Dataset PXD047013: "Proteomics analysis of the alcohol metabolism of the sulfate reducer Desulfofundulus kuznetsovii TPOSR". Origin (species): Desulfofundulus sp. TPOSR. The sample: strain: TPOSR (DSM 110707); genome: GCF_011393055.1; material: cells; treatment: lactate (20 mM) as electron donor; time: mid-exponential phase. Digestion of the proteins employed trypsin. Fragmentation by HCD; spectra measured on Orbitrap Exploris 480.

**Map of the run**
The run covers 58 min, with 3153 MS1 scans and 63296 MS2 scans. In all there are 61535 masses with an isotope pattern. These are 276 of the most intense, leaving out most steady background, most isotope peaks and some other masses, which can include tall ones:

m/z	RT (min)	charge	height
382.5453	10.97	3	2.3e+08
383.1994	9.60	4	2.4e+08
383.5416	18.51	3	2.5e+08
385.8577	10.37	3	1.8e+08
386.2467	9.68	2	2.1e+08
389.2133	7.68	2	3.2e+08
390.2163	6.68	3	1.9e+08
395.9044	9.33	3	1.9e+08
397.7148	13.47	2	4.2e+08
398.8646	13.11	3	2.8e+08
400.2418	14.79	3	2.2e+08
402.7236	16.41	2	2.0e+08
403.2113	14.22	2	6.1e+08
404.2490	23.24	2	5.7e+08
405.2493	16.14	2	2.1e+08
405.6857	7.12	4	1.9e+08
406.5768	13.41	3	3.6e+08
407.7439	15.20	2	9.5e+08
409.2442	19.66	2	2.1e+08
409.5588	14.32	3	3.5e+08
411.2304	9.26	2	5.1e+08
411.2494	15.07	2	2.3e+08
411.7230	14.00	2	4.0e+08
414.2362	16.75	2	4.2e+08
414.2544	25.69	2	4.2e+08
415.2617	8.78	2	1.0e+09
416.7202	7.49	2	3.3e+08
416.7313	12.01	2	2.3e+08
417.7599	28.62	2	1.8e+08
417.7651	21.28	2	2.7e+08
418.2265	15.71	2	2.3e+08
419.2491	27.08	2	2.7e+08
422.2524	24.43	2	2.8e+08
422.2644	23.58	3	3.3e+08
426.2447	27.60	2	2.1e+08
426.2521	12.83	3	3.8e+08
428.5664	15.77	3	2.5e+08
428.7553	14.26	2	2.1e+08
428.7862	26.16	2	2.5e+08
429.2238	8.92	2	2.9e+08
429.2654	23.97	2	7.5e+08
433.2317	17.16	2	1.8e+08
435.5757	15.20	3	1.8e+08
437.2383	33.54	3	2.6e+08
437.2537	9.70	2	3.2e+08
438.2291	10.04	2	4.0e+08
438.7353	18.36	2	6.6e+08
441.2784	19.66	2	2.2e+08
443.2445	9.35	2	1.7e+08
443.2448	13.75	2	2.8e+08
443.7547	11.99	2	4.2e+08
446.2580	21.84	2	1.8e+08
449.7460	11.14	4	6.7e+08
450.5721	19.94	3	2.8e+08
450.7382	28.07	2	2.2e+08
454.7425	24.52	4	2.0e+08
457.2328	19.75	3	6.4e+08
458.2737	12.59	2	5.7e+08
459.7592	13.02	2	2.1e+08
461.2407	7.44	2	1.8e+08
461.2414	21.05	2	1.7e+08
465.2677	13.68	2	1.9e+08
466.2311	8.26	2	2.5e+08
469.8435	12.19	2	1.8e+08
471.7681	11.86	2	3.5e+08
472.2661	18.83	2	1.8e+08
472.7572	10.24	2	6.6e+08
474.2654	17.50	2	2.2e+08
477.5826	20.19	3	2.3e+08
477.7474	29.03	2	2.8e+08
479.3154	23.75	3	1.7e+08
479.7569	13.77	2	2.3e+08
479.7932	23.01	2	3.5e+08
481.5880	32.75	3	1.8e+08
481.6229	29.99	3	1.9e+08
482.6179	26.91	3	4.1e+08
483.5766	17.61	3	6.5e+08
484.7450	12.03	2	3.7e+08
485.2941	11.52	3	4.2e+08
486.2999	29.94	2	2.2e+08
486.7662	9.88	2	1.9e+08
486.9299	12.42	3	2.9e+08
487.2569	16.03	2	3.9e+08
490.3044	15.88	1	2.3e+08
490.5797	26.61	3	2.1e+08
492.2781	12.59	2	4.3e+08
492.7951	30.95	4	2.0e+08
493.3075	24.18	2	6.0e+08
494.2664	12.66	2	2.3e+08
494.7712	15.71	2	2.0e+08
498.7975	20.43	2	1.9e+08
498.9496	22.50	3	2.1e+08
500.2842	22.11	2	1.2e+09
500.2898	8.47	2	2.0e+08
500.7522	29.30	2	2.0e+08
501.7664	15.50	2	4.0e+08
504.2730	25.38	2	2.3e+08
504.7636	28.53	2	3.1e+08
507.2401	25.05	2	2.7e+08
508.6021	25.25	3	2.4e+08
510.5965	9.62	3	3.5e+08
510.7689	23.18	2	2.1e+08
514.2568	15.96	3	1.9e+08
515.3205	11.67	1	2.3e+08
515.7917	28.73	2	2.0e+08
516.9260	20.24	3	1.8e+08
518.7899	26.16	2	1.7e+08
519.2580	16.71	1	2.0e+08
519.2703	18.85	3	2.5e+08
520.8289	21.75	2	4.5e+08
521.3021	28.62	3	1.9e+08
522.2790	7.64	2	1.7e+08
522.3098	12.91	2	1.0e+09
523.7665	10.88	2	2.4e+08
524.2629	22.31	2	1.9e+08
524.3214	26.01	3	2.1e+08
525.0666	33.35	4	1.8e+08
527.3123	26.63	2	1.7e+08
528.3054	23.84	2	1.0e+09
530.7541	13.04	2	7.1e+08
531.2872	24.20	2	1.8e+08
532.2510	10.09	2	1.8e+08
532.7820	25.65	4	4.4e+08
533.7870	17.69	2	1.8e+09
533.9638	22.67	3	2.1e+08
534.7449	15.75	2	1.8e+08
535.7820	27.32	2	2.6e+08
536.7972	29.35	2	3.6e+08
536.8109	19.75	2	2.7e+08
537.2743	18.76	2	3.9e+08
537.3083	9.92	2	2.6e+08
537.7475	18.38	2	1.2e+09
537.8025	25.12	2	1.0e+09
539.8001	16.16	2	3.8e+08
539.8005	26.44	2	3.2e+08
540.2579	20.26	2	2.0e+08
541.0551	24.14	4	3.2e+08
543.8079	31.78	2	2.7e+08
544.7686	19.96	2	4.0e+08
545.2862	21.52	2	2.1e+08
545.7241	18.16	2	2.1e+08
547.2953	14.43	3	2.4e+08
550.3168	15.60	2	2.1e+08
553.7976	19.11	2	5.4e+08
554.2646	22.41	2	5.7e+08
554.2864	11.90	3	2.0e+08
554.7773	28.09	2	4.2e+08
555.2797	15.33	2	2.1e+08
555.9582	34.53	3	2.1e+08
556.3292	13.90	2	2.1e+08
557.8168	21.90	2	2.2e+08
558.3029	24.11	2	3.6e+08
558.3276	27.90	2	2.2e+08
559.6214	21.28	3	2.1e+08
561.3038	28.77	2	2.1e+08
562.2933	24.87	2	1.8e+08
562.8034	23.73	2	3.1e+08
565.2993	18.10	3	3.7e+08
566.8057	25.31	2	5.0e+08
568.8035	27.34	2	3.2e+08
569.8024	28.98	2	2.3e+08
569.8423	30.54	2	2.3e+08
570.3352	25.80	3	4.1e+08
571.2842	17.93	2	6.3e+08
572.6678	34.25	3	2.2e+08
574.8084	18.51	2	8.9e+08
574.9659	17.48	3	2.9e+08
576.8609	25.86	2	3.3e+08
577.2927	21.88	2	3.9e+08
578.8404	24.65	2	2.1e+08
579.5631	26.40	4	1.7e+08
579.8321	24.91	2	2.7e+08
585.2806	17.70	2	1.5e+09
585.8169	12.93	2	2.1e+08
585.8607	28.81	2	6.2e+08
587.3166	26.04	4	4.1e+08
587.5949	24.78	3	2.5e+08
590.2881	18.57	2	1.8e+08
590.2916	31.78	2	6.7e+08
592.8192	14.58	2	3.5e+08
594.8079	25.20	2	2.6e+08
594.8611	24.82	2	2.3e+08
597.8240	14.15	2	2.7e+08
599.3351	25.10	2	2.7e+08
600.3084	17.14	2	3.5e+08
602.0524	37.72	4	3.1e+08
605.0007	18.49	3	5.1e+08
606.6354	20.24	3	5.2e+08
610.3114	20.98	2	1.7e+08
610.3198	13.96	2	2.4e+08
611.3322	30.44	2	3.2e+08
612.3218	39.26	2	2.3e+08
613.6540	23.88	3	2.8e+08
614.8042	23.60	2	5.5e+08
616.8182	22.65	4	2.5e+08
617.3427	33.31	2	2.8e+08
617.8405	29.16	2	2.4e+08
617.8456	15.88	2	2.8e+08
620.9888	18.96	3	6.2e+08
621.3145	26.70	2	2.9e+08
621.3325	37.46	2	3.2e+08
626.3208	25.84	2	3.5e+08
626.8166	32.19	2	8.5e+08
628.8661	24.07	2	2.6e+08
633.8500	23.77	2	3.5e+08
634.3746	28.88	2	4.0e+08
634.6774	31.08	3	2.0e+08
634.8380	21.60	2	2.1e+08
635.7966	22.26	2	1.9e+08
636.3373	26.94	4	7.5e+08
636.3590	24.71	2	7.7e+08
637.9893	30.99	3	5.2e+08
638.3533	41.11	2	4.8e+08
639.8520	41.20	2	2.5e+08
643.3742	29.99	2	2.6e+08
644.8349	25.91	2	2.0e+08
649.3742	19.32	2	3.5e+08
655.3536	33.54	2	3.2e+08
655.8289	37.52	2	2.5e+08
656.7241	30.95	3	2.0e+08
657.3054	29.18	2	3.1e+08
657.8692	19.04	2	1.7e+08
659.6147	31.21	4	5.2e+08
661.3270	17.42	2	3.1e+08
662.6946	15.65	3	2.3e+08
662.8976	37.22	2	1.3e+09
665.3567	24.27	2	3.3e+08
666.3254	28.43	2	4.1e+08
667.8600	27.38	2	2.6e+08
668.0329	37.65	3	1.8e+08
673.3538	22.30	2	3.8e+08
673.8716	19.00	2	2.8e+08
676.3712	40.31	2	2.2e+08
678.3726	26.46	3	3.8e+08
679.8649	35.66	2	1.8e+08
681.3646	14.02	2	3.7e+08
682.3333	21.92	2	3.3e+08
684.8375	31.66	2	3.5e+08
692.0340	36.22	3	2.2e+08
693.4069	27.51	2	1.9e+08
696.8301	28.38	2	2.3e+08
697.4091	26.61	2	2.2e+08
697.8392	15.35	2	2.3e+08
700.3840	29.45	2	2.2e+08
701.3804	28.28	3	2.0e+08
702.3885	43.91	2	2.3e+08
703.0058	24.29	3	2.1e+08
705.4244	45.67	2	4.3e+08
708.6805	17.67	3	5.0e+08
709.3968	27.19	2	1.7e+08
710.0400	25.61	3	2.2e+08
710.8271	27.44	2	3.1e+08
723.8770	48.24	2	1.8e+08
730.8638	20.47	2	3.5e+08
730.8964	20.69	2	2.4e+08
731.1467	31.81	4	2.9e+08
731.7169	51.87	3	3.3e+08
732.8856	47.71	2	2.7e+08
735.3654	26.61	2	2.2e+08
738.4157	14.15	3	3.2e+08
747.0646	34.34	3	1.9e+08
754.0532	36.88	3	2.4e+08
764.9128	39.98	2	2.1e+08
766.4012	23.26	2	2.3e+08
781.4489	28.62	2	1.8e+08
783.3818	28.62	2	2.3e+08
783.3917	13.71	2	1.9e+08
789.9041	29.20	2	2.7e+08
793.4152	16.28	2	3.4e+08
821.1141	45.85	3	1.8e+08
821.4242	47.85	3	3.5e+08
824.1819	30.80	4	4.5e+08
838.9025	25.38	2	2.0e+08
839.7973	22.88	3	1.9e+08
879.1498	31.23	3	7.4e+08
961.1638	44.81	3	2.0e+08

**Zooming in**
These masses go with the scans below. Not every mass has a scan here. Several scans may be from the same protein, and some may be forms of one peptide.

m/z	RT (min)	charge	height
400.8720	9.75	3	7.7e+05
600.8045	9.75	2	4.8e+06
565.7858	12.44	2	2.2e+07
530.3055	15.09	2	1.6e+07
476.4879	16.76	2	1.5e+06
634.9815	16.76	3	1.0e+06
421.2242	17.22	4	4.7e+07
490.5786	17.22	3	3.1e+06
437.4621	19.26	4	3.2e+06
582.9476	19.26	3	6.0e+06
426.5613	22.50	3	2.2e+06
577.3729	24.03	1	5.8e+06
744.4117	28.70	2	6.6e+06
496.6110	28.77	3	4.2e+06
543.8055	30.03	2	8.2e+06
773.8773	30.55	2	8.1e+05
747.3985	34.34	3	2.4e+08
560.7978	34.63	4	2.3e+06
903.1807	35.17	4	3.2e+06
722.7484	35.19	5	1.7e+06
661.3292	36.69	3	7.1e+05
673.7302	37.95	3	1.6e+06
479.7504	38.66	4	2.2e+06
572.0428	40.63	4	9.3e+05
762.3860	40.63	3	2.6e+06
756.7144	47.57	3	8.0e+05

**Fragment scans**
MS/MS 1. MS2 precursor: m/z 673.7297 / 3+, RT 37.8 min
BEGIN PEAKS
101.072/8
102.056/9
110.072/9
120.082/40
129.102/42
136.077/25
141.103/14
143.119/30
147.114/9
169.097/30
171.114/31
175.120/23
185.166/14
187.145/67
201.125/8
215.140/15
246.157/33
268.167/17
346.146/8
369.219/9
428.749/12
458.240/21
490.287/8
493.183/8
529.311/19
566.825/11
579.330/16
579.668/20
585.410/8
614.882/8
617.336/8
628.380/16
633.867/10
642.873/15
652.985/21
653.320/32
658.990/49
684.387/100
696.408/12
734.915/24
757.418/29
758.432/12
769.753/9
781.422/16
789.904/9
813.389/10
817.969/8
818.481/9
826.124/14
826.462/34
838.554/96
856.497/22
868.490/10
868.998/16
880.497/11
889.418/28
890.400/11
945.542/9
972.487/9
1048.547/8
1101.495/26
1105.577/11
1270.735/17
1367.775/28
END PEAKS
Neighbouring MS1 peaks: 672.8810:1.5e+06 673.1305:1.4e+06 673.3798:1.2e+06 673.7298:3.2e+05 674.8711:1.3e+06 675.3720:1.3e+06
Interpreted peaks: 147.114 = y(1) +K | 529.311 = y(4) +PRE | 628.380 = y(5) +V | 757.418 = y(6) +E | 856.497 = y(7) +V | 428.749 = y(7)^2 | 1270.735 = y(11) | 1367.775 = y(12) +P | 684.387 = y(12)^2 | 734.915 = y(13)^2 +T | 868.490 = y(16)^2 +PAV | 579.330 = y(16)^3 | 171.114 = b(2) +GL | 129.102 = y(1)-H2O | 143.119 = a(2) | 268.167 = internal-PAV | 102.056 = Imm-E | 120.082 = Imm-F | 579.668 = y(16)^3 13C | 868.998 = y(16)^2 13C
Best hit: GLLPAVTPPAFVVEVPREK
Certainty: very high
Alternative assignments: none close
Protein: Arginine--tRNA ligase (argS, A0A1M6KBN1, Desulfofundulus thermosubterraneus)

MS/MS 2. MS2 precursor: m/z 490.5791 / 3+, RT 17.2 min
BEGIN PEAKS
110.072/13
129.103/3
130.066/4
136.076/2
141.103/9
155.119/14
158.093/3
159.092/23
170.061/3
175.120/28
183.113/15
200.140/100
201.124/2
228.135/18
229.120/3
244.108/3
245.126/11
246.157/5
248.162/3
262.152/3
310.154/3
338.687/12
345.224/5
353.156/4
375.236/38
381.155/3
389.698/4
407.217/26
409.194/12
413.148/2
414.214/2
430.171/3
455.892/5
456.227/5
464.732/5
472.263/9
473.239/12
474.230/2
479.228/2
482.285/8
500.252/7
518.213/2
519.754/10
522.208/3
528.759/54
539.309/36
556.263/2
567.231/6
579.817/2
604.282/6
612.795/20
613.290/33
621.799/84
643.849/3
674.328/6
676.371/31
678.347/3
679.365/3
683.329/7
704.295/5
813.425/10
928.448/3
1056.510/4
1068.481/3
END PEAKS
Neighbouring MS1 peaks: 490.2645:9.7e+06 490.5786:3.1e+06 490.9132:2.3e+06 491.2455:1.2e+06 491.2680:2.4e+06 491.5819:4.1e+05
Interpreted peaks: 175.120 = y(1) +R | 246.157 = y(2) +A | 345.224 = y(3) +V | 482.285 = y(4) +H | 539.309 = y(5) +G | 676.371 = y(6) +H | 338.687 = y(6)^2 | 813.425 = y(7) +H | 407.217 = y(7)^2 | 928.448 = y(8) +D | 464.732 = y(8)^2 | 500.252 = y(9)^2 +A | 1056.510 = y(10) +G | 528.759 = y(10)^2 | 621.799 = y(11)^2 +W | 678.347 = y(12)^2 +I | 228.135 = b(2) +NI | 414.214 = b(3) +W | 612.795 = b(11)^2 | 158.093 = y(1)-NH3 | 519.754 = y(10)-H2O^2 | 613.290 = y(11)-NH3^2 | 604.282 = b(11)-NH3^2 | 200.140 = a(2) | 244.108 = internal-WG | 381.155 = internal-GADH | 430.171 = internal-WGAD | 110.072 = Imm-H | 159.092 = Imm-W
Best hit: NIWGADHHGHVAR
Certainty: very high
Alternative assignments: none close
Protein: Arginine--tRNA ligase (argS, A0A1M6KBN1, Desulfofundulus thermosubterraneus)

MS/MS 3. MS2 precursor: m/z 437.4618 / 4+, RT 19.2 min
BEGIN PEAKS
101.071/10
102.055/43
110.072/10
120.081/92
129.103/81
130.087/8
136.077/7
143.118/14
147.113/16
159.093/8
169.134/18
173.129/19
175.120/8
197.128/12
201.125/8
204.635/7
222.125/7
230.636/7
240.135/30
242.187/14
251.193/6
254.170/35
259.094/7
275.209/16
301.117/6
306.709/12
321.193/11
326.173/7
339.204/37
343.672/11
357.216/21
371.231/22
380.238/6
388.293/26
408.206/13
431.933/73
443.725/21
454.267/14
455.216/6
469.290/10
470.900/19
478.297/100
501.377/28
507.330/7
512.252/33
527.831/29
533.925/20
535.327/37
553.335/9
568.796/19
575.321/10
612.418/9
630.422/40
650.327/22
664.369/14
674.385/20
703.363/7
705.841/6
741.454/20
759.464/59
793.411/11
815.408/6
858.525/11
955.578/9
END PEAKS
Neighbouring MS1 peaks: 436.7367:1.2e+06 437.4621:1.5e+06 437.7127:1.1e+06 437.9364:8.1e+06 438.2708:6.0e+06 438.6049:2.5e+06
Interpreted peaks: 175.120 = y(1) +R | 230.636 = y(3)^2 +ER | 815.408 = y(6) +PED(+14.02) | 408.206 = y(6)^2 | 443.725 = y(7)^2 +A | 512.252 = y(8)^2 +H | 568.796 = y(9)^2 +L | 650.327 = y(10)^2 +Y | 533.925 = y(13)^3 +GDQ | 222.125 = y(3)-NH3^2 | 705.841 = y(11)-NH3^2 | 301.117 = internal-GDQ | 101.071 = Imm-Q | 102.055 = Imm-E | 110.072 = Imm-H | 120.081 = Imm-F | 136.077 = Imm-Y
Best hit: FGDQYLHAPED(+14.02)ERR
Certainty: low
Alternative assignments: FGDQYLHAPE(+14.02)DERR, very low
Positional isomers that this scan does not fully resolve.
Protein: Arginine--tRNA ligase (argS, A0A1M6KBN1, Desulfofundulus thermosubterraneus), if the peptide is right

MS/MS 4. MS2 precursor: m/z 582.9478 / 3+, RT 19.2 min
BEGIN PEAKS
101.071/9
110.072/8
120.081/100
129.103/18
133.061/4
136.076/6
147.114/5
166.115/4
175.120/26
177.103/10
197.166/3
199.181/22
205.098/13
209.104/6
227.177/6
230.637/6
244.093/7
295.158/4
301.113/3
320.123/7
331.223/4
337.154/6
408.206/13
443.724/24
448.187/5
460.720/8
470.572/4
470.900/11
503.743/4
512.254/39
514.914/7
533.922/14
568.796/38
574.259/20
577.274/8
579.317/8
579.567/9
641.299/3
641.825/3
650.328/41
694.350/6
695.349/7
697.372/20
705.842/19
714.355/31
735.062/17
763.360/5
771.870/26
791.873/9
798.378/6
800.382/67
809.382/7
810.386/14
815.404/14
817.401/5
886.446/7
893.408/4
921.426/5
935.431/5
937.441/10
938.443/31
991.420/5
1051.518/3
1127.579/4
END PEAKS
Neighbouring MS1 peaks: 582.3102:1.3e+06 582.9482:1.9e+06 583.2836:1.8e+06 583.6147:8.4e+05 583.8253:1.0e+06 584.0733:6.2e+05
Interpreted peaks: nothing assigned
Best hit: no confident match

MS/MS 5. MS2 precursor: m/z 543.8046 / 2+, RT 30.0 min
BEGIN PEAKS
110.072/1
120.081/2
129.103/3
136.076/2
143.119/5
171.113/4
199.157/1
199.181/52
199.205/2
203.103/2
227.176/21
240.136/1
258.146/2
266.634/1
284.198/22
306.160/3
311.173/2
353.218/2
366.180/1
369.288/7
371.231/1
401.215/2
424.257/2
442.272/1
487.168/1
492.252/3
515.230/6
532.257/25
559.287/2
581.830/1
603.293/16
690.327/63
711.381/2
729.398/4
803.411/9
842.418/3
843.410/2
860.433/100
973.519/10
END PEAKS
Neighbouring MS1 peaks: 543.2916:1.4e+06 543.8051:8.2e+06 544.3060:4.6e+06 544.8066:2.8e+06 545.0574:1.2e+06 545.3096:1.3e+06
Interpreted peaks: 306.160 = y(2) +RM | 532.257 = y(4) +PE | 603.293 = y(5) +A | 690.327 = y(6) +S | 803.411 = y(7) +L | 860.433 = y(8) +G | 973.519 = y(9) +L | 227.176 = b(2) +LL | 284.198 = b(3) +G | 515.230 = y(4)-NH3 | 842.418 = y(8)-H2O | 843.410 = y(8)-NH3 | 199.181 = a(2) | 143.119 = internal-LG-CO | 171.113 = internal-LG | 240.136 = internal-GLS-H2O | 258.146 = internal-GLS | 371.231 = internal-LGLS
Best hit: LLGLSAPERM
Certainty: very high
Alternative assignments: none close
Protein: Arginine--tRNA ligase (argS, A0A1M6KBN1, Desulfofundulus thermosubterraneus)

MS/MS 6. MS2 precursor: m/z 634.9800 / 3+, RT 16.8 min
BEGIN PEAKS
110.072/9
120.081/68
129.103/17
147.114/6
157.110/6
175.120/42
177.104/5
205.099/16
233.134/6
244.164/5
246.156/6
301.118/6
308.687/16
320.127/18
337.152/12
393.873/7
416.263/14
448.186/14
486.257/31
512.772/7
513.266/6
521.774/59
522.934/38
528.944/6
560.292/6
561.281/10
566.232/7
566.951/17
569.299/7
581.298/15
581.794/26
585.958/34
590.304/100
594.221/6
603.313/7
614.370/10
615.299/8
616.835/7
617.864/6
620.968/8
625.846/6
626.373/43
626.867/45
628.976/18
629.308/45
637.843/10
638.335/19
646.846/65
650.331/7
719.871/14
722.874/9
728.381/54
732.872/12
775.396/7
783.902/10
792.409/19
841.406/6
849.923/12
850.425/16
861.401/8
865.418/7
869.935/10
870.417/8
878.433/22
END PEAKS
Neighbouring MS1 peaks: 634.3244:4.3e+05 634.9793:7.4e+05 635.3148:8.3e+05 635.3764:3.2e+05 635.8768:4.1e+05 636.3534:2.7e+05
Interpreted peaks: nothing assigned
Best hit: no reliable match

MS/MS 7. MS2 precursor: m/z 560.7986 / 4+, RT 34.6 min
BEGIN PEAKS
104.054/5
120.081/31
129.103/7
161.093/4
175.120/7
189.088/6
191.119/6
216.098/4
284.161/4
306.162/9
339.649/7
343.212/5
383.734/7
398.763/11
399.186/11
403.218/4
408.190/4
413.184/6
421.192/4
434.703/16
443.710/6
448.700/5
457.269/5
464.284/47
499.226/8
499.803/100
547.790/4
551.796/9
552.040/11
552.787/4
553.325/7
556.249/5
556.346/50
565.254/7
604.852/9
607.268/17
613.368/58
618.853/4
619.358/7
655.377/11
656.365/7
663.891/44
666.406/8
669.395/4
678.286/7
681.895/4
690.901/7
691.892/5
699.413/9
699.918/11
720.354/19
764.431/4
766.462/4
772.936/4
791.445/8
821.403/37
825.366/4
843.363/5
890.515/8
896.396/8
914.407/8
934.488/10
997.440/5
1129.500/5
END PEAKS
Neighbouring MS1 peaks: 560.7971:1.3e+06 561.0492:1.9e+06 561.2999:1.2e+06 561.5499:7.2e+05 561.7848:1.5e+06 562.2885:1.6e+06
Interpreted peaks: 175.120 = y(1) +R | 343.212 = y(3) +PA | 398.763 = y(7)^2 | 464.284 = y(8)^2 +M | 499.803 = y(9)^2 +A | 556.346 = y(10)^2 +L | 613.368 = y(11)^2 +N | 663.891 = y(12)^2 +T | 699.413 = y(13)^2 +A | 772.936 = y(14)^2 +F | 843.363 = b(7) | 914.407 = b(8) +A | 1129.500 = b(10) +TN | 565.254 = b(10)^2 | 553.325 = y(5)-NH3 | 666.406 = y(6)-NH3 | 604.852 = y(11)-NH3^2 | 655.377 = y(12)-NH3^2 | 690.901 = y(13)-NH3^2 | 764.431 = y(14)-NH3^2 | 678.286 = b(6)-H2O | 339.649 = b(6)-H2O^2 | 825.366 = b(7)-H2O | 413.184 = b(7)-H2O^2 | 896.396 = b(8)-H2O | 448.700 = b(8)-H2O^2 | 997.440 = b(9)-H2O | 499.226 = b(9)-H2O^2 | 556.249 = b(10)-H2O^2 | 216.098 = internal-TN | 104.054 = Imm-M | 120.081 = Imm-F | 699.918 = y(13)^2 13C
Best hit: EKEHGDFATNLAMLLARPAR
Certainty: very high
Alternative assignments: none close
Protein: Arginine--tRNA ligase (argS, A0A1M6KBN1, Desulfofundulus thermosubterraneus)

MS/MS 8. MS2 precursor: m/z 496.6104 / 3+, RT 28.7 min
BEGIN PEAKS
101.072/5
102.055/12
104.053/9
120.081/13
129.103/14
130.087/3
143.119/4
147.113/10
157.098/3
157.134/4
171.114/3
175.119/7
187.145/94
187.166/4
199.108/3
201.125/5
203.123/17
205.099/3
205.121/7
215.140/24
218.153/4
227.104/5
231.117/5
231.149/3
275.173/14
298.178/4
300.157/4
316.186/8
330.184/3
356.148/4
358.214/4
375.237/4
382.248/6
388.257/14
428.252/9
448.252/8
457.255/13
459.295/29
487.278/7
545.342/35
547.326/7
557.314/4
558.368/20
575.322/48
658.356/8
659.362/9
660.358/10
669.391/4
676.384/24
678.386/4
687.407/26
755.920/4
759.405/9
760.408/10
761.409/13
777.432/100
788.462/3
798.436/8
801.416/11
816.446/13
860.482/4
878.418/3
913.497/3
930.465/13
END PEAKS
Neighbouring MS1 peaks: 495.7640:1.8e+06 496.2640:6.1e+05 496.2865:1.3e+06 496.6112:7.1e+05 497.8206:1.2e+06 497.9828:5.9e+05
Interpreted peaks: 147.113 = y(1) +K | 218.153 = y(2) +A | 275.173 = y(3) +G | 388.257 = y(4) +L | 459.295 = y(5) +A | 558.368 = y(6) +V | 687.407 = y(7) +E | 816.446 = y(8) +E | 913.497 = y(9) +P | 457.255 = y(9)^2 | 428.252 = b(4) | 575.322 = b(5) +F | 801.416 = b(7) +PE | 930.465 = b(8) +E | 129.103 = y(1)-H2O | 130.087 = y(1)-NH3 | 201.125 = y(2)-NH3 | 669.391 = y(7)-H2O | 798.436 = y(8)-H2O | 448.252 = y(9)-H2O^2 | 557.314 = b(5)-H2O | 547.326 = a(5) | 300.157 = internal-LAD | 356.148 = internal-PEE | 102.055 = Imm-E | 120.081 = Imm-F
Best hit: KLADFPEEVALGAK
Certainty: very high
Alternative assignments: none close
Protein: Arginine--tRNA ligase (argS, A0A1M6KBN1, Desulfofundulus thermosubterraneus)
Looks chimeric with: TITMGISLR, charge 2, m/z 496.29; its peaks: 175.119 = y(1) | 215.140 = b(2) | 316.186 = b(3) | 375.237 = y(3) | 545.342 = y(5) | 676.384 = y(6) | 777.432 = y(7)

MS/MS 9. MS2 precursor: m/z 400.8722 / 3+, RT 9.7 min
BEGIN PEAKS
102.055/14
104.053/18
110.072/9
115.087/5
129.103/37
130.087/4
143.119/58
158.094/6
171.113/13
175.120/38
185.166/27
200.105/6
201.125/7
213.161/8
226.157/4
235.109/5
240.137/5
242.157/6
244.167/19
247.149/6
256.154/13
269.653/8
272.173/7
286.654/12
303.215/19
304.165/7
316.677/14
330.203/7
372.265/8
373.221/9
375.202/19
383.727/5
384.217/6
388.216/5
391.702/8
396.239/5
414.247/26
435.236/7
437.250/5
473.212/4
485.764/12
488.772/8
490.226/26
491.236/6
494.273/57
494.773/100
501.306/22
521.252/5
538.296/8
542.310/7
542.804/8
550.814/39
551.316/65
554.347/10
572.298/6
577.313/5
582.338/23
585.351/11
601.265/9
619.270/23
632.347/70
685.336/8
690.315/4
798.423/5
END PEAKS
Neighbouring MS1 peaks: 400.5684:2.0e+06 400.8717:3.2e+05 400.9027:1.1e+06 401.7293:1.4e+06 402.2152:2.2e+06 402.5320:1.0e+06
Interpreted peaks: 175.120 = y(1) +R | 304.165 = y(2) +E | 375.202 = y(3) +A | 490.226 = y(4) +D | 619.270 = y(5) +E | 690.315 = y(6) +A | 572.298 = y(10)^2 | 414.247 = b(4) | 256.154 = b(5)^2 +P | 582.338 = b(6) +A | 158.094 = y(1)-NH3 | 601.265 = y(5)-H2O | 396.239 = b(4)-H2O | 494.273 = b(5)-NH3 | 247.149 = b(5)-H2O^2 | 554.347 = a(6) | 102.055 = Imm-E
Best hit: GRISPAEDAER
Certainty: very high
Alternative assignments: none close
Protein: ATPase/GTPase, AAA15 family (SAMN02745219_01149, A0A1M6E8P8, Desulfofundulus thermosubterraneus)

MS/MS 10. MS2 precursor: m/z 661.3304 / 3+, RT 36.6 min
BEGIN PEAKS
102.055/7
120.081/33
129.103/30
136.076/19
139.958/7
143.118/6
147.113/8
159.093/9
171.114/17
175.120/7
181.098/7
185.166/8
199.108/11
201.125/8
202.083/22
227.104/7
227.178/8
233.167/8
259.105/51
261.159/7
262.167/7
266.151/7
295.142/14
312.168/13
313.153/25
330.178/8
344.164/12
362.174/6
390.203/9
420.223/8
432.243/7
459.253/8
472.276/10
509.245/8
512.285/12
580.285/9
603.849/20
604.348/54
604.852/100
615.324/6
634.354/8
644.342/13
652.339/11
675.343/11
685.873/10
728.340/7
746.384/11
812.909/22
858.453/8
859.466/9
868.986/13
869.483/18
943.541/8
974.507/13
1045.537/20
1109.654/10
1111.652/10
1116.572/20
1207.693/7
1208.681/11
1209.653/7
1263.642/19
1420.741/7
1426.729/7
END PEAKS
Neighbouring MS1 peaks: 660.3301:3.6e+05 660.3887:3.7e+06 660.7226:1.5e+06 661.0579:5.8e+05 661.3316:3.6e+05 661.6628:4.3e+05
Interpreted peaks: 147.113 = y(1) +K | 512.285 = y(4) +HLD | 675.343 = y(5) +Y | 746.384 = y(6) +A | 859.466 = y(7) +I | 974.507 = y(8) +D | 1045.537 = y(9) +A | 1116.572 = y(10) +A | 1263.642 = y(11) +F | 812.909 = y(14)^2 +PTY | 202.083 = b(2) +SN | 259.105 = b(3) +G | 129.103 = y(1)-H2O | 344.164 = internal-PTY-H2O | 362.174 = internal-PTY | 509.245 = internal-PTYF | 120.081 = Imm-F | 136.076 = Imm-Y
Best hit: SNGVPTYFAADIAYHLDK
Certainty: very high
Alternative assignments: none close
Protein: Arginine--tRNA ligase (argS, A0A1M6KBN1, Desulfofundulus thermosubterraneus)

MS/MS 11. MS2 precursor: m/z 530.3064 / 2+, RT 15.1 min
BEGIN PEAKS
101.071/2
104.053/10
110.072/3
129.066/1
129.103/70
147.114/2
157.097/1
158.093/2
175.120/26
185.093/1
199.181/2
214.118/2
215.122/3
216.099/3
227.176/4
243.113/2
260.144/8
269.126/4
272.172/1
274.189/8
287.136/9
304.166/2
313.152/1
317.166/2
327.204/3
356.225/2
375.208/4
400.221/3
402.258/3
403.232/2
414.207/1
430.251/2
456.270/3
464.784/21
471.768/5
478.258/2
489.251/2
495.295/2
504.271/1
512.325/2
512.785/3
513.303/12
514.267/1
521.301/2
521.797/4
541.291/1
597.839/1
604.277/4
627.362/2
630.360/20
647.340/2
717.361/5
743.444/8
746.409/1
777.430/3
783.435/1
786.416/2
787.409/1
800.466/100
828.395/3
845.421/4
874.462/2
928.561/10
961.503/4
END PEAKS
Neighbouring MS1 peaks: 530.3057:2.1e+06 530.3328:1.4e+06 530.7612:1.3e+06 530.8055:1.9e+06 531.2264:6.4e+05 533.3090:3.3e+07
Interpreted peaks: 175.120 = y(1) +R | 274.189 = y(2) +V | 403.232 = y(3) +E | 630.360 = y(5) +VQ | 743.444 = y(6) +I | 800.466 = y(7) +G | 928.561 = y(8) +K | 464.784 = y(8)^2 | 260.144 = b(2) +MK | 317.166 = b(3) +G | 430.251 = b(4) +I | 786.416 = b(7) +VQE | 158.093 = y(1)-NH3 | 514.267 = y(4)-NH3 | 783.435 = y(7)-NH3 | 456.270 = y(8)-NH3^2 | 402.258 = a(4) | 521.301 = prec-H2O^2 | 521.797 = prec-NH3^2 | 101.071 = Imm-Q | 104.053 = Imm-M
Best hit: MKGIVQEVR
Certainty: low
Alternative assignments: MKGLVQEVR, low
Leucine and isoleucine cannot be told apart here.
Protein: Arginine--tRNA ligase (argS, A0A1M6KBN1, Desulfofundulus thermosubterraneus)

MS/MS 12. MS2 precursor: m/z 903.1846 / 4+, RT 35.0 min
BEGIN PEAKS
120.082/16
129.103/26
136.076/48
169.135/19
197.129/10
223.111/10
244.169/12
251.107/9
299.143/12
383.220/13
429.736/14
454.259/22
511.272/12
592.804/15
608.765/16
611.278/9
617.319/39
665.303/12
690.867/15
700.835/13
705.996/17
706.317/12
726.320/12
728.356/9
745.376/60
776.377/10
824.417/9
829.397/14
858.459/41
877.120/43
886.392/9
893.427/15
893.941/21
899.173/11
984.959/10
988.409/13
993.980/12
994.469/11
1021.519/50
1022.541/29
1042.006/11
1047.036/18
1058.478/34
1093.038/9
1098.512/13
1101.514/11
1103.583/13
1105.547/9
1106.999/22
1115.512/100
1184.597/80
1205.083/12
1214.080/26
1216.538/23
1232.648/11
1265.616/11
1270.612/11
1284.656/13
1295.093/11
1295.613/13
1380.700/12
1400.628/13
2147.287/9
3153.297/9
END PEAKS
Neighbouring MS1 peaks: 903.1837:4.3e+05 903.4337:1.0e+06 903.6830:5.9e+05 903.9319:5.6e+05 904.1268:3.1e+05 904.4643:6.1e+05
Interpreted peaks: 383.220 = y(3) +HAR | 454.259 = y(4) +A | 617.319 = y(5) +Y | 745.376 = y(6) +Q | 858.459 = y(7) +I | 429.736 = y(7)^2 | 1021.519 = y(8) +Y | 511.272 = y(8)^2 | 1184.597 = y(9) +Y | 592.804 = y(9)^2 | 1380.700 = y(11) +PV | 690.867 = y(11)^2 | 1105.547 = y(18)^2 | 611.278 = b(6) | 726.320 = b(7) +D | 988.409 = b(9) +FD | 1101.514 = b(10) +L | 1216.538 = b(11) +D | 608.765 = b(11)^2 | 665.303 = b(12)^2 +L | 1400.628 = b(13) +A | 700.835 = b(13)^2 | 829.397 = b(15)^2 +KE | 893.427 = b(16)^2 +Q | 993.980 = b(18)^2 +SN | 1058.478 = b(19)^2 +E | 705.996 = b(19)^3 | 1115.512 = b(20)^2 +N | 1295.093 = b(23)^2 +PVY | 728.356 = y(6)-NH3 | 984.959 = b(18)-H2O^2 | 1106.999 = b(20)-NH3^2 | 169.135 = internal-PV-CO | 197.129 = internal-PV | 120.082 = Imm-F | 136.076 = Imm-Y
Best hit: SADSHLDFDLDLAKEQSNENPVYYIQYAHAR
Certainty: very high
Alternative assignments: none close
Protein: Arginine--tRNA ligase (argS, A0A1M6KBN1, Desulfofundulus thermosubterraneus)

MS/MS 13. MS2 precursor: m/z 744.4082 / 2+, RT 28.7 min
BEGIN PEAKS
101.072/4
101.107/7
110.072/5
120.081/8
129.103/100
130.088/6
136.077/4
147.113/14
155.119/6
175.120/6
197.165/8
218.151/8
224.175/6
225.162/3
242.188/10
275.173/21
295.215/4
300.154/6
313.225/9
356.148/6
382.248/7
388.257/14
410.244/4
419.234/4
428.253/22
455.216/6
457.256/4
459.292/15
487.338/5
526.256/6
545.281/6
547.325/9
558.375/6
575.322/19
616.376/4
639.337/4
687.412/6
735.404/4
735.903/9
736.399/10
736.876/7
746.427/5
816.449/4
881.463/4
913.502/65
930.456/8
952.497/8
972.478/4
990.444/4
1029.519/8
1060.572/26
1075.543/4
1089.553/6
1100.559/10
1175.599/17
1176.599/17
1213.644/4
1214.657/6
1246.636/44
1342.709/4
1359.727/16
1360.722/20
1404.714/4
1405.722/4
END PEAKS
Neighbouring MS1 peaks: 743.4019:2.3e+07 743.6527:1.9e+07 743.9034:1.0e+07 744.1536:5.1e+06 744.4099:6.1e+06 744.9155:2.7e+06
The same neutral mass as scan 8, in a different charge state and at about the same time. Recurring here: that scan's y(2), y(3), y(4), y(5), y(7), y(8), y(9) and y(9)^2.
Interpreted peaks: 147.113 = y(1) +K | 218.151 = y(2) +A | 275.173 = y(3) +G | 388.257 = y(4) +L | 459.292 = y(5) +A | 687.412 = y(7) +EV | 816.449 = y(8) +E | 913.502 = y(9) +P | 457.256 = y(9)^2 | 1060.572 = y(10) +F | 1175.599 = y(11) +D | 1246.636 = y(12) +A | 1359.727 = y(13) +L | 242.188 = b(2) +KL | 313.225 = b(3) +A | 428.253 = b(4) +D | 575.322 = b(5) +F | 930.456 = b(8) +PEE | 1029.519 = b(9) +V | 1100.559 = b(10) +A | 1213.644 = b(11) +L | 129.103 = y(1)-H2O | 130.088 = y(1)-NH3 | 1342.709 = y(13)-NH3 | 224.175 = b(2)-H2O | 225.162 = b(2)-NH3 | 295.215 = b(3)-H2O | 410.244 = b(4)-H2O | 101.107 = a(1) | 547.325 = a(5) | 735.404 = prec-H2O^2 | 735.903 = prec-NH3^2 | 356.148 = internal-PEE | 455.216 = internal-PEEV | 526.256 = internal-PEEVA | 639.337 = internal-PEEVAL | 120.081 = Imm-F | 736.399 = prec-NH3^2 13C | 1176.599 = y(11) 13C | 1214.657 = b(11) 13C | 1360.722 = y(13) 13C
Best hit: KLADFPEEVALGAK
Certainty: high
Alternative assignments: none close
Protein: Arginine--tRNA ligase (argS, A0A1M6KBN1, Desulfofundulus thermosubterraneus)

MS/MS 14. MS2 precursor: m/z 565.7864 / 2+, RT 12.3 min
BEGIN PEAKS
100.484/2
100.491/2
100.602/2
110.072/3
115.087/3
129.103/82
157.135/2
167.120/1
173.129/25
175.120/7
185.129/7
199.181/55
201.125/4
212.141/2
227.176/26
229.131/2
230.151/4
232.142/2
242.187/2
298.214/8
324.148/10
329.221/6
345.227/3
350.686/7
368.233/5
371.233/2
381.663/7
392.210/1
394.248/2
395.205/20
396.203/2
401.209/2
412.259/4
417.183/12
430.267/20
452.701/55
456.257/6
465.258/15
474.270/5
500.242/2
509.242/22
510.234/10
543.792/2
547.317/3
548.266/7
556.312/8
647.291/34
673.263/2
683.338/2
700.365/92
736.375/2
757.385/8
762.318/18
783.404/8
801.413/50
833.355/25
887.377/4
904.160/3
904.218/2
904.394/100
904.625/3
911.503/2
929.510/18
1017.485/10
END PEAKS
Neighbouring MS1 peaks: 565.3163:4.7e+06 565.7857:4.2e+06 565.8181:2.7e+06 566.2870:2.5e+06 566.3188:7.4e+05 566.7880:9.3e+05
Interpreted peaks: nothing assigned
Best hit: unknown

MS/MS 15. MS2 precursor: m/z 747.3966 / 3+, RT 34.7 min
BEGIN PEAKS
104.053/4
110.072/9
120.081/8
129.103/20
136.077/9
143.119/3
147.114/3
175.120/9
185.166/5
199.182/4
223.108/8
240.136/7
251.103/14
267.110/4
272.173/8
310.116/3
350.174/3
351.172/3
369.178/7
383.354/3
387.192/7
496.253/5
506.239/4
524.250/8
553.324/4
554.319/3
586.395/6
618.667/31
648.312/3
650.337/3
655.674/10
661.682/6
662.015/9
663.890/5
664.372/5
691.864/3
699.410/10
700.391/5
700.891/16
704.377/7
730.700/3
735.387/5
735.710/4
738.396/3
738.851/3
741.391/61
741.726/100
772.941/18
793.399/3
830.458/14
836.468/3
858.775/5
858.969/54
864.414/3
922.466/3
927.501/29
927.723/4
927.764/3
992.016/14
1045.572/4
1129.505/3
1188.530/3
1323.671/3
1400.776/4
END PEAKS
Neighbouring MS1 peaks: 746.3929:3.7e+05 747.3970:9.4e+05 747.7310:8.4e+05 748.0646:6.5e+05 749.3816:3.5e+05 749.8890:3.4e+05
The same neutral mass as scan 7, in a different charge state and at about the same time. Shared peaks include scan 7's b(10), y(1), y(12)^2, y(13)^2 and y(14)^2.
Interpreted peaks: 175.120 = y(1) +R | 663.890 = y(12)^2 | 699.410 = y(13)^2 +A | 772.941 = y(14)^2 +F | 830.458 = y(15)^2 +D | 858.969 = y(16)^2 +G | 927.501 = y(17)^2 +H | 618.667 = y(17)^3 | 992.016 = y(18)^2 +E | 661.682 = y(18)^3 | 704.377 = y(19)^3 +K | 387.192 = b(3) +EKE | 524.250 = b(4) +H | 1129.505 = b(10) | 553.324 = y(5)-NH3 | 240.136 = b(2)-H2O | 369.178 = b(3)-H2O | 506.239 = b(4)-H2O | 648.312 = b(12)-H2O^2 | 496.253 = a(4) | 741.391 = prec-H2O^3 | 741.726 = prec-NH3^3 | 267.110 = internal-EH | 310.116 = internal-HGD | 104.053 = Imm-M | 110.072 = Imm-H | 120.081 = Imm-F | 662.015 = y(18)^3 13C
Best hit: EKEHGDFATNLAMLLARPAR
Certainty: high
Alternative assignments: none close
Protein: Arginine--tRNA ligase (argS, A0A1M6KBN1, Desulfofundulus thermosubterraneus)

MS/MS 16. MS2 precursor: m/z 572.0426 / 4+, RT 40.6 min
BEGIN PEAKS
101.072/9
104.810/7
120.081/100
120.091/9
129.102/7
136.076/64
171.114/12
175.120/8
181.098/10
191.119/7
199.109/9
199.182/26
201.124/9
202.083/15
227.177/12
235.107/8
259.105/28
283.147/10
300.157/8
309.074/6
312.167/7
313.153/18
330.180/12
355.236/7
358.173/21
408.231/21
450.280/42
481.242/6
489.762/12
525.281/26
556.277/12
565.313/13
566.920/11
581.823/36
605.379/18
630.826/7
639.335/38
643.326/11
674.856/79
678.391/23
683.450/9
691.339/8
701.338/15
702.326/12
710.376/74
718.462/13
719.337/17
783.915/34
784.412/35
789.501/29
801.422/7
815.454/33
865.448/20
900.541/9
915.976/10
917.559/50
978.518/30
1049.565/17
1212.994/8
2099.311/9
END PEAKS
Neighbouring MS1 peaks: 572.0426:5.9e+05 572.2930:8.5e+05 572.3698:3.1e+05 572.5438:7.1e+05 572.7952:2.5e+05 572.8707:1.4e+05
Compared with scan 10, the neutral mass is about 303.17 Da heavier. The peaks in common include that scan's b(2) and b(3). Moved by the same mass: scan 10's y(1) to 450.280 (y(3) here), y(4) to 815.454 (y(6) here), y(5) to 978.518 (y(7) here), y(6) to 1049.565 (y(8) here).
Interpreted peaks: 175.120 = y(1) +R | 450.280 = y(3) +KF | 565.313 = y(4) +D | 678.391 = y(5) +L | 815.454 = y(6) +H | 408.231 = y(6)^2 | 978.518 = y(7) +Y | 489.762 = y(7)^2 | 1049.565 = y(8) +A | 525.281 = y(8)^2 | 581.823 = y(9)^2 +I | 639.335 = y(10)^2 +D | 674.856 = y(11)^2 +A | 710.376 = y(12)^2 +A | 783.915 = y(13)^2 +F | 865.448 = y(14)^2 +Y | 915.976 = y(15)^2 +T | 643.326 = y(16)^3 +P | 202.083 = b(2) +SN | 259.105 = b(3) +G | 358.173 = b(4) +V | 556.277 = b(6) +PT | 719.337 = b(7) +Y | 481.242 = y(7)-NH3^2 | 630.826 = y(10)-NH3^2 | 701.338 = b(7)-H2O | 330.180 = a(4) | 691.339 = a(7) | 171.114 = internal-PT-CO | 181.098 = internal-PT-H2O | 199.109 = internal-PT | 235.107 = internal-AY | 300.157 = internal-ADI | 120.081 = Imm-F | 136.076 = Imm-Y | 784.412 = y(13)^2 13C
Best hit: SNGVPTYFAADIAYHLDKFR
Certainty: very high
Alternative assignments: none close
Protein: Arginine--tRNA ligase (argS, A0A1M6KBN1, Desulfofundulus thermosubterraneus)
Looks chimeric with: IIQAIFLGLR, charge 2, m/z 572.37; its peaks: 227.177 = b(2) | 355.236 = b(3) | 605.379 = y(5) | 718.462 = y(6) | 789.501 = y(7) | 917.559 = y(8)

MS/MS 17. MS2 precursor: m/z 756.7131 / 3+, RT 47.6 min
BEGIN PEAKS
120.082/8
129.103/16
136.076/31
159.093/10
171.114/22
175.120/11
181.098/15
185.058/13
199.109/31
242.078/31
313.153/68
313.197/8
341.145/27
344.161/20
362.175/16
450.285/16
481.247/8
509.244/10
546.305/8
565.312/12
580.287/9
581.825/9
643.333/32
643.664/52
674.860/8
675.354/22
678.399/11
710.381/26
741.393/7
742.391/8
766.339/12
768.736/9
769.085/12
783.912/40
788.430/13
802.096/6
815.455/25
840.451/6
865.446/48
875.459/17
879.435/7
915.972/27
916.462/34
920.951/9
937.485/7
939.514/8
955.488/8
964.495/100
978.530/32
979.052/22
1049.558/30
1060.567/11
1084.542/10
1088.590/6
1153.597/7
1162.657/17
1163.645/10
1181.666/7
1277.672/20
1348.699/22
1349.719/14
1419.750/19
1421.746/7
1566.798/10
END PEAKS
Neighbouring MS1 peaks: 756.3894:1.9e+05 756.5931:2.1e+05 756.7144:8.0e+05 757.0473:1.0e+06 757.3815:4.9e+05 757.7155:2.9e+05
Against scan 16, the neutral mass is about 17.02 Da lighter. Shared peaks include that scan's y(7), y(8), y(9)^2, y(11)^2, y(12)^2, y(13)^2, y(14)^2 and y(15)^2. Shifted by that mass: that scan's b(2) to 185.058, b(3) to 242.078, b(4) to 341.145.
Interpreted peaks: 175.120 = y(1) +R | 450.285 = y(3) +KF | 565.312 = y(4) +D | 678.399 = y(5) +L | 815.455 = y(6) +H | 978.530 = y(7) +Y | 1049.558 = y(8) +A | 1162.657 = y(9) +I | 581.825 = y(9)^2 | 1277.672 = y(10) +D | 1348.699 = y(11) +A | 674.860 = y(11)^2 | 1419.750 = y(12) +A | 710.381 = y(12)^2 | 1566.798 = y(13) +F | 783.912 = y(13)^2 | 865.446 = y(14)^2 +Y | 915.972 = y(15)^2 +T | 964.495 = y(16)^2 +P | 185.058 = b(2) +SN(-17.03) | 242.078 = b(3) +G | 341.145 = b(4) +V | 481.247 = y(7)-NH3^2 | 955.488 = y(16)-H2O^2 | 313.153 = a(4) | 171.114 = internal-PT-CO | 181.098 = internal-PT-H2O | 199.109 = internal-PT | 344.161 = internal-PTY-H2O | 362.175 = internal-PTY | 509.244 = internal-PTYF | 120.082 = Imm-F | 136.076 = Imm-Y
Best hit: SN(-17.03)GVPTYFAADIAYHLDKFR
Certainty: moderate
Alternative assignments: none close
Protein: Arginine--tRNA ligase (argS, A0A1M6KBN1, Desulfofundulus thermosubterraneus), if the peptide is right

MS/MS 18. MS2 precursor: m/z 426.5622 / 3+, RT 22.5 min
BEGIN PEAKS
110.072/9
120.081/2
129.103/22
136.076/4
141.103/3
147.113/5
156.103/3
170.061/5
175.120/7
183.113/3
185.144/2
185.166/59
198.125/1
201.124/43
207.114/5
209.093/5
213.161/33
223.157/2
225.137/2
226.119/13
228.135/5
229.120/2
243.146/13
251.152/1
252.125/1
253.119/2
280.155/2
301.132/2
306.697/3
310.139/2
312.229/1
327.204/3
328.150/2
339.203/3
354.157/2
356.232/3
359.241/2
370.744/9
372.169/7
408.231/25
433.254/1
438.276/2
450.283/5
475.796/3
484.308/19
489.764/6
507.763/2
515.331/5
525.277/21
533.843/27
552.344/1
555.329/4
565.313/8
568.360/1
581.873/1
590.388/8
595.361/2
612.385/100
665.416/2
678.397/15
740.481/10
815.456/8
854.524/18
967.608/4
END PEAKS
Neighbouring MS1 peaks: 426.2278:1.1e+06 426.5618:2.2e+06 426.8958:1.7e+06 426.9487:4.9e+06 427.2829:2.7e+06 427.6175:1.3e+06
Compared with scan 16, this peptide measures about 1007.48 Da lighter. Shared peaks include that scan's y(1), y(3), y(4), y(5), y(6), y(6)^2, y(7)^2 and y(8)^2.
Interpreted peaks: 175.120 = y(1) +R | 450.283 = y(3) +KF | 565.313 = y(4) +D | 678.397 = y(5) +L | 815.456 = y(6) +H | 408.231 = y(6)^2 | 489.764 = y(7)^2 +Y | 525.277 = y(8)^2 +A | 229.120 = b(2) +DI | 433.254 = y(3)-NH3 | 201.124 = a(2) | 372.169 = internal-AYH | 110.072 = Imm-H | 120.081 = Imm-F | 136.076 = Imm-Y
Best hit: DIAYHLDKFR
Certainty: very high
Alternative assignments: none close
Protein: Arginine--tRNA ligase (argS, A0A1M6KBN1, Desulfofundulus thermosubterraneus)

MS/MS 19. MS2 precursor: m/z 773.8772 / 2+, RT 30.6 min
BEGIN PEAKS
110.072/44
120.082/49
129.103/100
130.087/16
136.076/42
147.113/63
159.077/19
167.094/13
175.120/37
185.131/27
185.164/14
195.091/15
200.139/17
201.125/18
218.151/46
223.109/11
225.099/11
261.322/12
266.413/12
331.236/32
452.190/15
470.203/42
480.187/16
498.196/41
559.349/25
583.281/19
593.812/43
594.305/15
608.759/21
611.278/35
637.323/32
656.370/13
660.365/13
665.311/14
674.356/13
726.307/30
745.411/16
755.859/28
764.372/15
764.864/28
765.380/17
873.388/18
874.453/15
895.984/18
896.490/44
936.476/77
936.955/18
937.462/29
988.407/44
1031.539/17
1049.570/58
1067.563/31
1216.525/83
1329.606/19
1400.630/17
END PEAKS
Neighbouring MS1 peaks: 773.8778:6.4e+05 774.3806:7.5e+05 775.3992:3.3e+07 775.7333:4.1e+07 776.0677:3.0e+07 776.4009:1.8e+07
Relative to scan 12, the neutral mass is about 2062.97 Da lighter. Recurring here: that scan's b(6), b(7), b(9), b(11), b(11)^2, b(12)^2 and b(13).
Interpreted peaks: 147.113 = y(1) +K | 218.151 = y(2) +A | 331.236 = y(3) +L | 559.349 = y(5) +LD | 936.476 = y(8) +DFD | 1049.570 = y(9) +L | 593.812 = y(10)^2 +H | 637.323 = y(11)^2 +S | 159.077 = b(2) +SA | 498.196 = b(5) +DSH | 611.278 = b(6) +L | 726.307 = b(7) +D | 873.388 = b(8) +F | 988.407 = b(9) +D | 1216.525 = b(11) +LD | 608.759 = b(11)^2 | 1329.606 = b(12) +L | 665.311 = b(12)^2 | 1400.630 = b(13) +A | 129.103 = y(1)-H2O | 130.087 = y(1)-NH3 | 200.139 = y(2)-H2O | 201.125 = y(2)-NH3 | 656.370 = y(6)-H2O | 1031.539 = y(9)-H2O | 480.187 = b(5)-H2O | 470.203 = a(5) | 764.864 = prec-H2O^2 | 765.380 = prec-NH3^2 | 185.131 = internal-LA | 225.099 = internal-SH | 110.072 = Imm-H | 120.082 = Imm-F
Best hit: SADSHLDFDLDLAK
Certainty: very high
Alternative assignments: none close
Protein: Arginine--tRNA ligase (argS, A0A1M6KBN1, Desulfofundulus thermosubterraneus)

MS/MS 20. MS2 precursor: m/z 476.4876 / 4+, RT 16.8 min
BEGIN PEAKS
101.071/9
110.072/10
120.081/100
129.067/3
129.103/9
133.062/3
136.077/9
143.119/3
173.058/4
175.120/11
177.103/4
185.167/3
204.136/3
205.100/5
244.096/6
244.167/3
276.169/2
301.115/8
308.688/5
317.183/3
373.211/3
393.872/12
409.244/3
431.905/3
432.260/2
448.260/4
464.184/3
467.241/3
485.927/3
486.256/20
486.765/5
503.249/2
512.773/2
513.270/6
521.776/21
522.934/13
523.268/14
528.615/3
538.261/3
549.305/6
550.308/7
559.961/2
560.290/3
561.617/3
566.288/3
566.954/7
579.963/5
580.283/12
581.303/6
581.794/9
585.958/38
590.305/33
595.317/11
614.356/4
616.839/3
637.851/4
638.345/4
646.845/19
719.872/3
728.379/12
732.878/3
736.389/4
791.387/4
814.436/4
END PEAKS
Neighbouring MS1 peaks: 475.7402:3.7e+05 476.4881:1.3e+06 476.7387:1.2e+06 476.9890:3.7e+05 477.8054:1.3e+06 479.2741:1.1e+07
Interpreted peaks: nothing assigned
Best hit: no confident match

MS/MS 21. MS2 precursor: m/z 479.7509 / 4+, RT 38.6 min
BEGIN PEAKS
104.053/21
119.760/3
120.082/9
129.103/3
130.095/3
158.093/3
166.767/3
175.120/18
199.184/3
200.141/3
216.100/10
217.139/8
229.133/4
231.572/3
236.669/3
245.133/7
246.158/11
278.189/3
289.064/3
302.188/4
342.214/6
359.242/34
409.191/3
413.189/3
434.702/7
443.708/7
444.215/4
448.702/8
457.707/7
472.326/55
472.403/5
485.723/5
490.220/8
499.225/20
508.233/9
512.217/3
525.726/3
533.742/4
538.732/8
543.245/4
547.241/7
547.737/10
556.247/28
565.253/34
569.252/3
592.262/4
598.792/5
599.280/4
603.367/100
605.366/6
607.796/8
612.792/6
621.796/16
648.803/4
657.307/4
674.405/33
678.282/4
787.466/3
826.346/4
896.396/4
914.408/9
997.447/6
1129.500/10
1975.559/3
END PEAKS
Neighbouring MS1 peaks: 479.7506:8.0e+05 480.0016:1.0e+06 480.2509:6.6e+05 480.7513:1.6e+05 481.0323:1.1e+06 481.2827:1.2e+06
Against scan 7, the neutral mass is about 324.19 Da lighter. The peaks in common include that scan's b(8), b(10), b(10)^2 and y(1). Moved by the same mass, divided by the ion's charge: scan 7's y(7)^2 to 236.669 (y(4)^2 here), y(8)^2 to 302.188 (y(5)^2 here).
Interpreted peaks: 175.120 = y(1) +R | 246.158 = y(2) +A | 359.242 = y(3) +L | 472.326 = y(4) +L | 236.669 = y(4)^2 | 603.367 = y(5) +M | 302.188 = y(5)^2 | 674.405 = y(6) +A | 914.408 = b(8) | 457.707 = b(8)^2 | 508.233 = b(9)^2 +T | 1129.500 = b(10) +N | 565.253 = b(10)^2 | 621.796 = b(11)^2 +L | 657.307 = b(12)^2 +A | 158.093 = y(1)-NH3 | 229.133 = y(2)-NH3 | 342.214 = y(3)-NH3 | 678.282 = b(6)-H2O | 826.346 = b(7)-NH3 | 896.396 = b(8)-H2O | 448.702 = b(8)-H2O^2 | 997.447 = b(9)-H2O | 499.225 = b(9)-H2O^2 | 556.247 = b(10)-H2O^2 | 612.792 = b(11)-H2O^2 | 648.803 = b(12)-NH3^2 | 216.100 = internal-TN | 217.139 = internal-ML-CO | 245.133 = internal-ML | 104.053 = Imm-M | 120.082 = Imm-F
Best hit: EKEHGDFATNLAMLLAR
Certainty: very high
Alternative assignments: none close
Protein: Arginine--tRNA ligase (argS, A0A1M6KBN1, Desulfofundulus thermosubterraneus)

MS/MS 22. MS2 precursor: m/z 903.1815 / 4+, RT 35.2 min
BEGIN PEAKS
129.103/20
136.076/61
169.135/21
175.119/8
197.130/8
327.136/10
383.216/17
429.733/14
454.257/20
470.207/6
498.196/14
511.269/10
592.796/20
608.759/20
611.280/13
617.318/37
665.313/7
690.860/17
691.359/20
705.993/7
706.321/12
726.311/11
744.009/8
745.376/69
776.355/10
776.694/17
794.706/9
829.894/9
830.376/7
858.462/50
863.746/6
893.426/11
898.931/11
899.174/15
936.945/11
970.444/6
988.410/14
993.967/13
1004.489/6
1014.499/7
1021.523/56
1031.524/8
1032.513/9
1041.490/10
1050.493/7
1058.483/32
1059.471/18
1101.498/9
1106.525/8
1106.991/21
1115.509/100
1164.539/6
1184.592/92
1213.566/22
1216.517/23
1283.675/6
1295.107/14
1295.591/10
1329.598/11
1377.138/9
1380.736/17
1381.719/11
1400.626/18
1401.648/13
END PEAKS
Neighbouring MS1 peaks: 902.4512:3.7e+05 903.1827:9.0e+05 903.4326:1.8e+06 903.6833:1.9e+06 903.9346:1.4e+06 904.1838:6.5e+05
Same precursor as scan 12 and at about the same time. The peaks in common include that scan's y(6), y(7), y(7)^2, y(8), y(8)^2, y(9), y(9)^2 and y(11)^2.
Interpreted peaks: 175.119 = y(1) +R | 383.216 = y(3) +HA | 454.257 = y(4) +A | 617.318 = y(5) +Y | 745.376 = y(6) +Q | 858.462 = y(7) +I | 429.733 = y(7)^2 | 1021.523 = y(8) +Y | 511.269 = y(8)^2 | 1184.592 = y(9) +Y | 592.796 = y(9)^2 | 1283.675 = y(10) +V | 1380.736 = y(11) +P | 690.860 = y(11)^2 | 1041.490 = y(17)^2 | 498.196 = b(5) | 611.280 = b(6) +L | 726.311 = b(7) +D | 988.410 = b(9) +FD | 1101.498 = b(10) +L | 1216.517 = b(11) +D | 608.759 = b(11)^2 | 1329.598 = b(12) +L | 665.313 = b(12)^2 | 1400.626 = b(13) +A | 893.426 = b(16)^2 +KEQ | 936.945 = b(17)^2 +S | 993.967 = b(18)^2 +N | 1058.483 = b(19)^2 +E | 705.993 = b(19)^3 | 1115.509 = b(20)^2 +N | 744.009 = b(20)^3 | 776.355 = b(21)^3 +P | 1213.566 = b(22)^2 +V | 1295.107 = b(23)^2 +Y | 863.746 = b(23)^3 | 1004.489 = y(8)-NH3 | 1106.991 = b(20)-NH3^2 | 898.931 = prec-NH3^4 | 169.135 = internal-PV-CO | 197.130 = internal-PV | 327.136 = internal-YY | 136.076 = Imm-Y | 691.359 = y(11)^2 13C | 776.694 = b(21)^3 13C | 899.174 = prec-NH3^4 13C
Best hit: SADSHLDFDLDLAKEQSNENPVYYIQYAHAR
Certainty: very high
Alternative assignments: none close
Protein: Arginine--tRNA ligase (argS, A0A1M6KBN1, Desulfofundulus thermosubterraneus)

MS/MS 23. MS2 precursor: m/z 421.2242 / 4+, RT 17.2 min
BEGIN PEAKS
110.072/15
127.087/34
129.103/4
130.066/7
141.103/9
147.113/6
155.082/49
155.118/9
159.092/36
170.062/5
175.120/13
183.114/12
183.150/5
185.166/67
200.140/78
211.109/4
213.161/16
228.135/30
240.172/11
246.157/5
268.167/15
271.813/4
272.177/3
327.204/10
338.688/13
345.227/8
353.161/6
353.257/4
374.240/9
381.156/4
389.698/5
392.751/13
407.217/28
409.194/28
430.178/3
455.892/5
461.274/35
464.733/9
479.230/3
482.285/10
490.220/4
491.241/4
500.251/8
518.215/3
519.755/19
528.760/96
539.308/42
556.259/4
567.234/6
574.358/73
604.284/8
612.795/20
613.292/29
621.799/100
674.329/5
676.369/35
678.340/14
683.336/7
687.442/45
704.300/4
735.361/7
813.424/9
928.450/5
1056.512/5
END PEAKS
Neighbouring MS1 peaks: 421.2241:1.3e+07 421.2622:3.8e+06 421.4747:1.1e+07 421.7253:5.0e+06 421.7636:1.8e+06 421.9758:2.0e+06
Relative to scan 2, the neutral mass is about 212.15 Da heavier. The two peak together, so the shorter may have broken off the longer in the ion source. The peaks in common include scan 2's y(7)^2, y(8), y(8)^2, y(9)^2, y(10), y(10)^2, y(11)^2 and y(12)^2.
Interpreted peaks: 175.120 = y(1) +R | 246.157 = y(2) +A | 345.227 = y(3) +V | 482.285 = y(4) +H | 539.308 = y(5) +G | 676.369 = y(6) +H | 338.688 = y(6)^2 | 813.424 = y(7) +H | 407.217 = y(7)^2 | 271.813 = y(7)^3 | 928.450 = y(8) +D | 464.733 = y(8)^2 | 500.251 = y(9)^2 +A | 1056.512 = y(10) +G | 528.760 = y(10)^2 | 621.799 = y(11)^2 +W | 678.340 = y(12)^2 +I | 735.361 = y(13)^2 +N | 213.161 = b(2) +VI | 327.204 = b(3) +N | 491.241 = y(9)-H2O^2 | 519.755 = y(10)-H2O^2 | 612.795 = y(11)-H2O^2 | 613.292 = y(11)-NH3^2 | 185.166 = a(2) | 200.140 = internal-IN-CO | 228.135 = internal-IN | 381.156 = internal-GADH | 110.072 = Imm-H | 159.092 = Imm-W
Best hit: VINIWGADHHGHVAR
Certainty: very high
Alternative assignments: none close
Protein: Arginine--tRNA ligase (argS, A0A1M6KBN1, Desulfofundulus thermosubterraneus)

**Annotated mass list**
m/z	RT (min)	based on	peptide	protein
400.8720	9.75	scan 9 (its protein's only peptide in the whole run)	GRISPAEDAER	ATPase/GTPase, AAA15 family (A0A1M6E8P8) (rests on one peptide)
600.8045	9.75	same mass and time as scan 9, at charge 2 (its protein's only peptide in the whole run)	GRISPAEDAER	ATPase/GTPase, AAA15 family (A0A1M6E8P8) (rests on one peptide)
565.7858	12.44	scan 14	unknown	-
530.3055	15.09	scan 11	MKGIVQEVR (I or L uncertain)	argS
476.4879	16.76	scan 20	unknown	-
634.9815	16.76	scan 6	unknown	-
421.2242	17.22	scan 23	VINIWGADHHGHVAR	argS
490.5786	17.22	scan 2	NIWGADHHGHVAR	argS
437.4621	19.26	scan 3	FGDQYLHAPED(+14.02)ERR (uncertain)	argS, if the peptide is right
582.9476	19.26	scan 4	unknown	-
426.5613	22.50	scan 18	DIAYHLDKFR	argS
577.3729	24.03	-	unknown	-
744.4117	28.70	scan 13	KLADFPEEVALGAK	argS
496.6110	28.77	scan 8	KLADFPEEVALGAK	argS
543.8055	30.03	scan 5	LLGLSAPERM	argS
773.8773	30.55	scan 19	SADSHLDFDLDLAK	argS
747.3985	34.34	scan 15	EKEHGDFATNLAMLLARPAR	argS
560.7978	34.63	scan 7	EKEHGDFATNLAMLLARPAR	argS
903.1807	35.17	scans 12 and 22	SADSHLDFDLDLAKEQSNENPVYYIQYAHAR	argS
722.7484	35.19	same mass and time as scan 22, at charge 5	SADSHLDFDLDLAKEQSNENPVYYIQYAHAR	argS
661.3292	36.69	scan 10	SNGVPTYFAADIAYHLDK	argS
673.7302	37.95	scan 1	GLLPAVTPPAFVVEVPREK	argS
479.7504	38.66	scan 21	EKEHGDFATNLAMLLAR	argS
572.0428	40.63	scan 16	SNGVPTYFAADIAYHLDKFR	argS
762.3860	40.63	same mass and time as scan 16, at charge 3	SNGVPTYFAADIAYHLDKFR	argS
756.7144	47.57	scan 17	SN(-17.03)GVPTYFAADIAYHLDKFR (uncertain)	argS, if the peptide is right

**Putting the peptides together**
- Scans 1, 2, 5, 7, 8, 10, 11, 12, 13, 15, 16, 18, 19, 21, 22 and 23: 13 peptides of Arginine--tRNA ligase (argS, A0A1M6KBN1, Desulfofundulus thermosubterraneus). These scans cover residues 1-9, 27-63, 314-333, 339-353, 417-447, 481-494 and 549-558 of its 558 residues. Scans 3 and 17 may belong here too.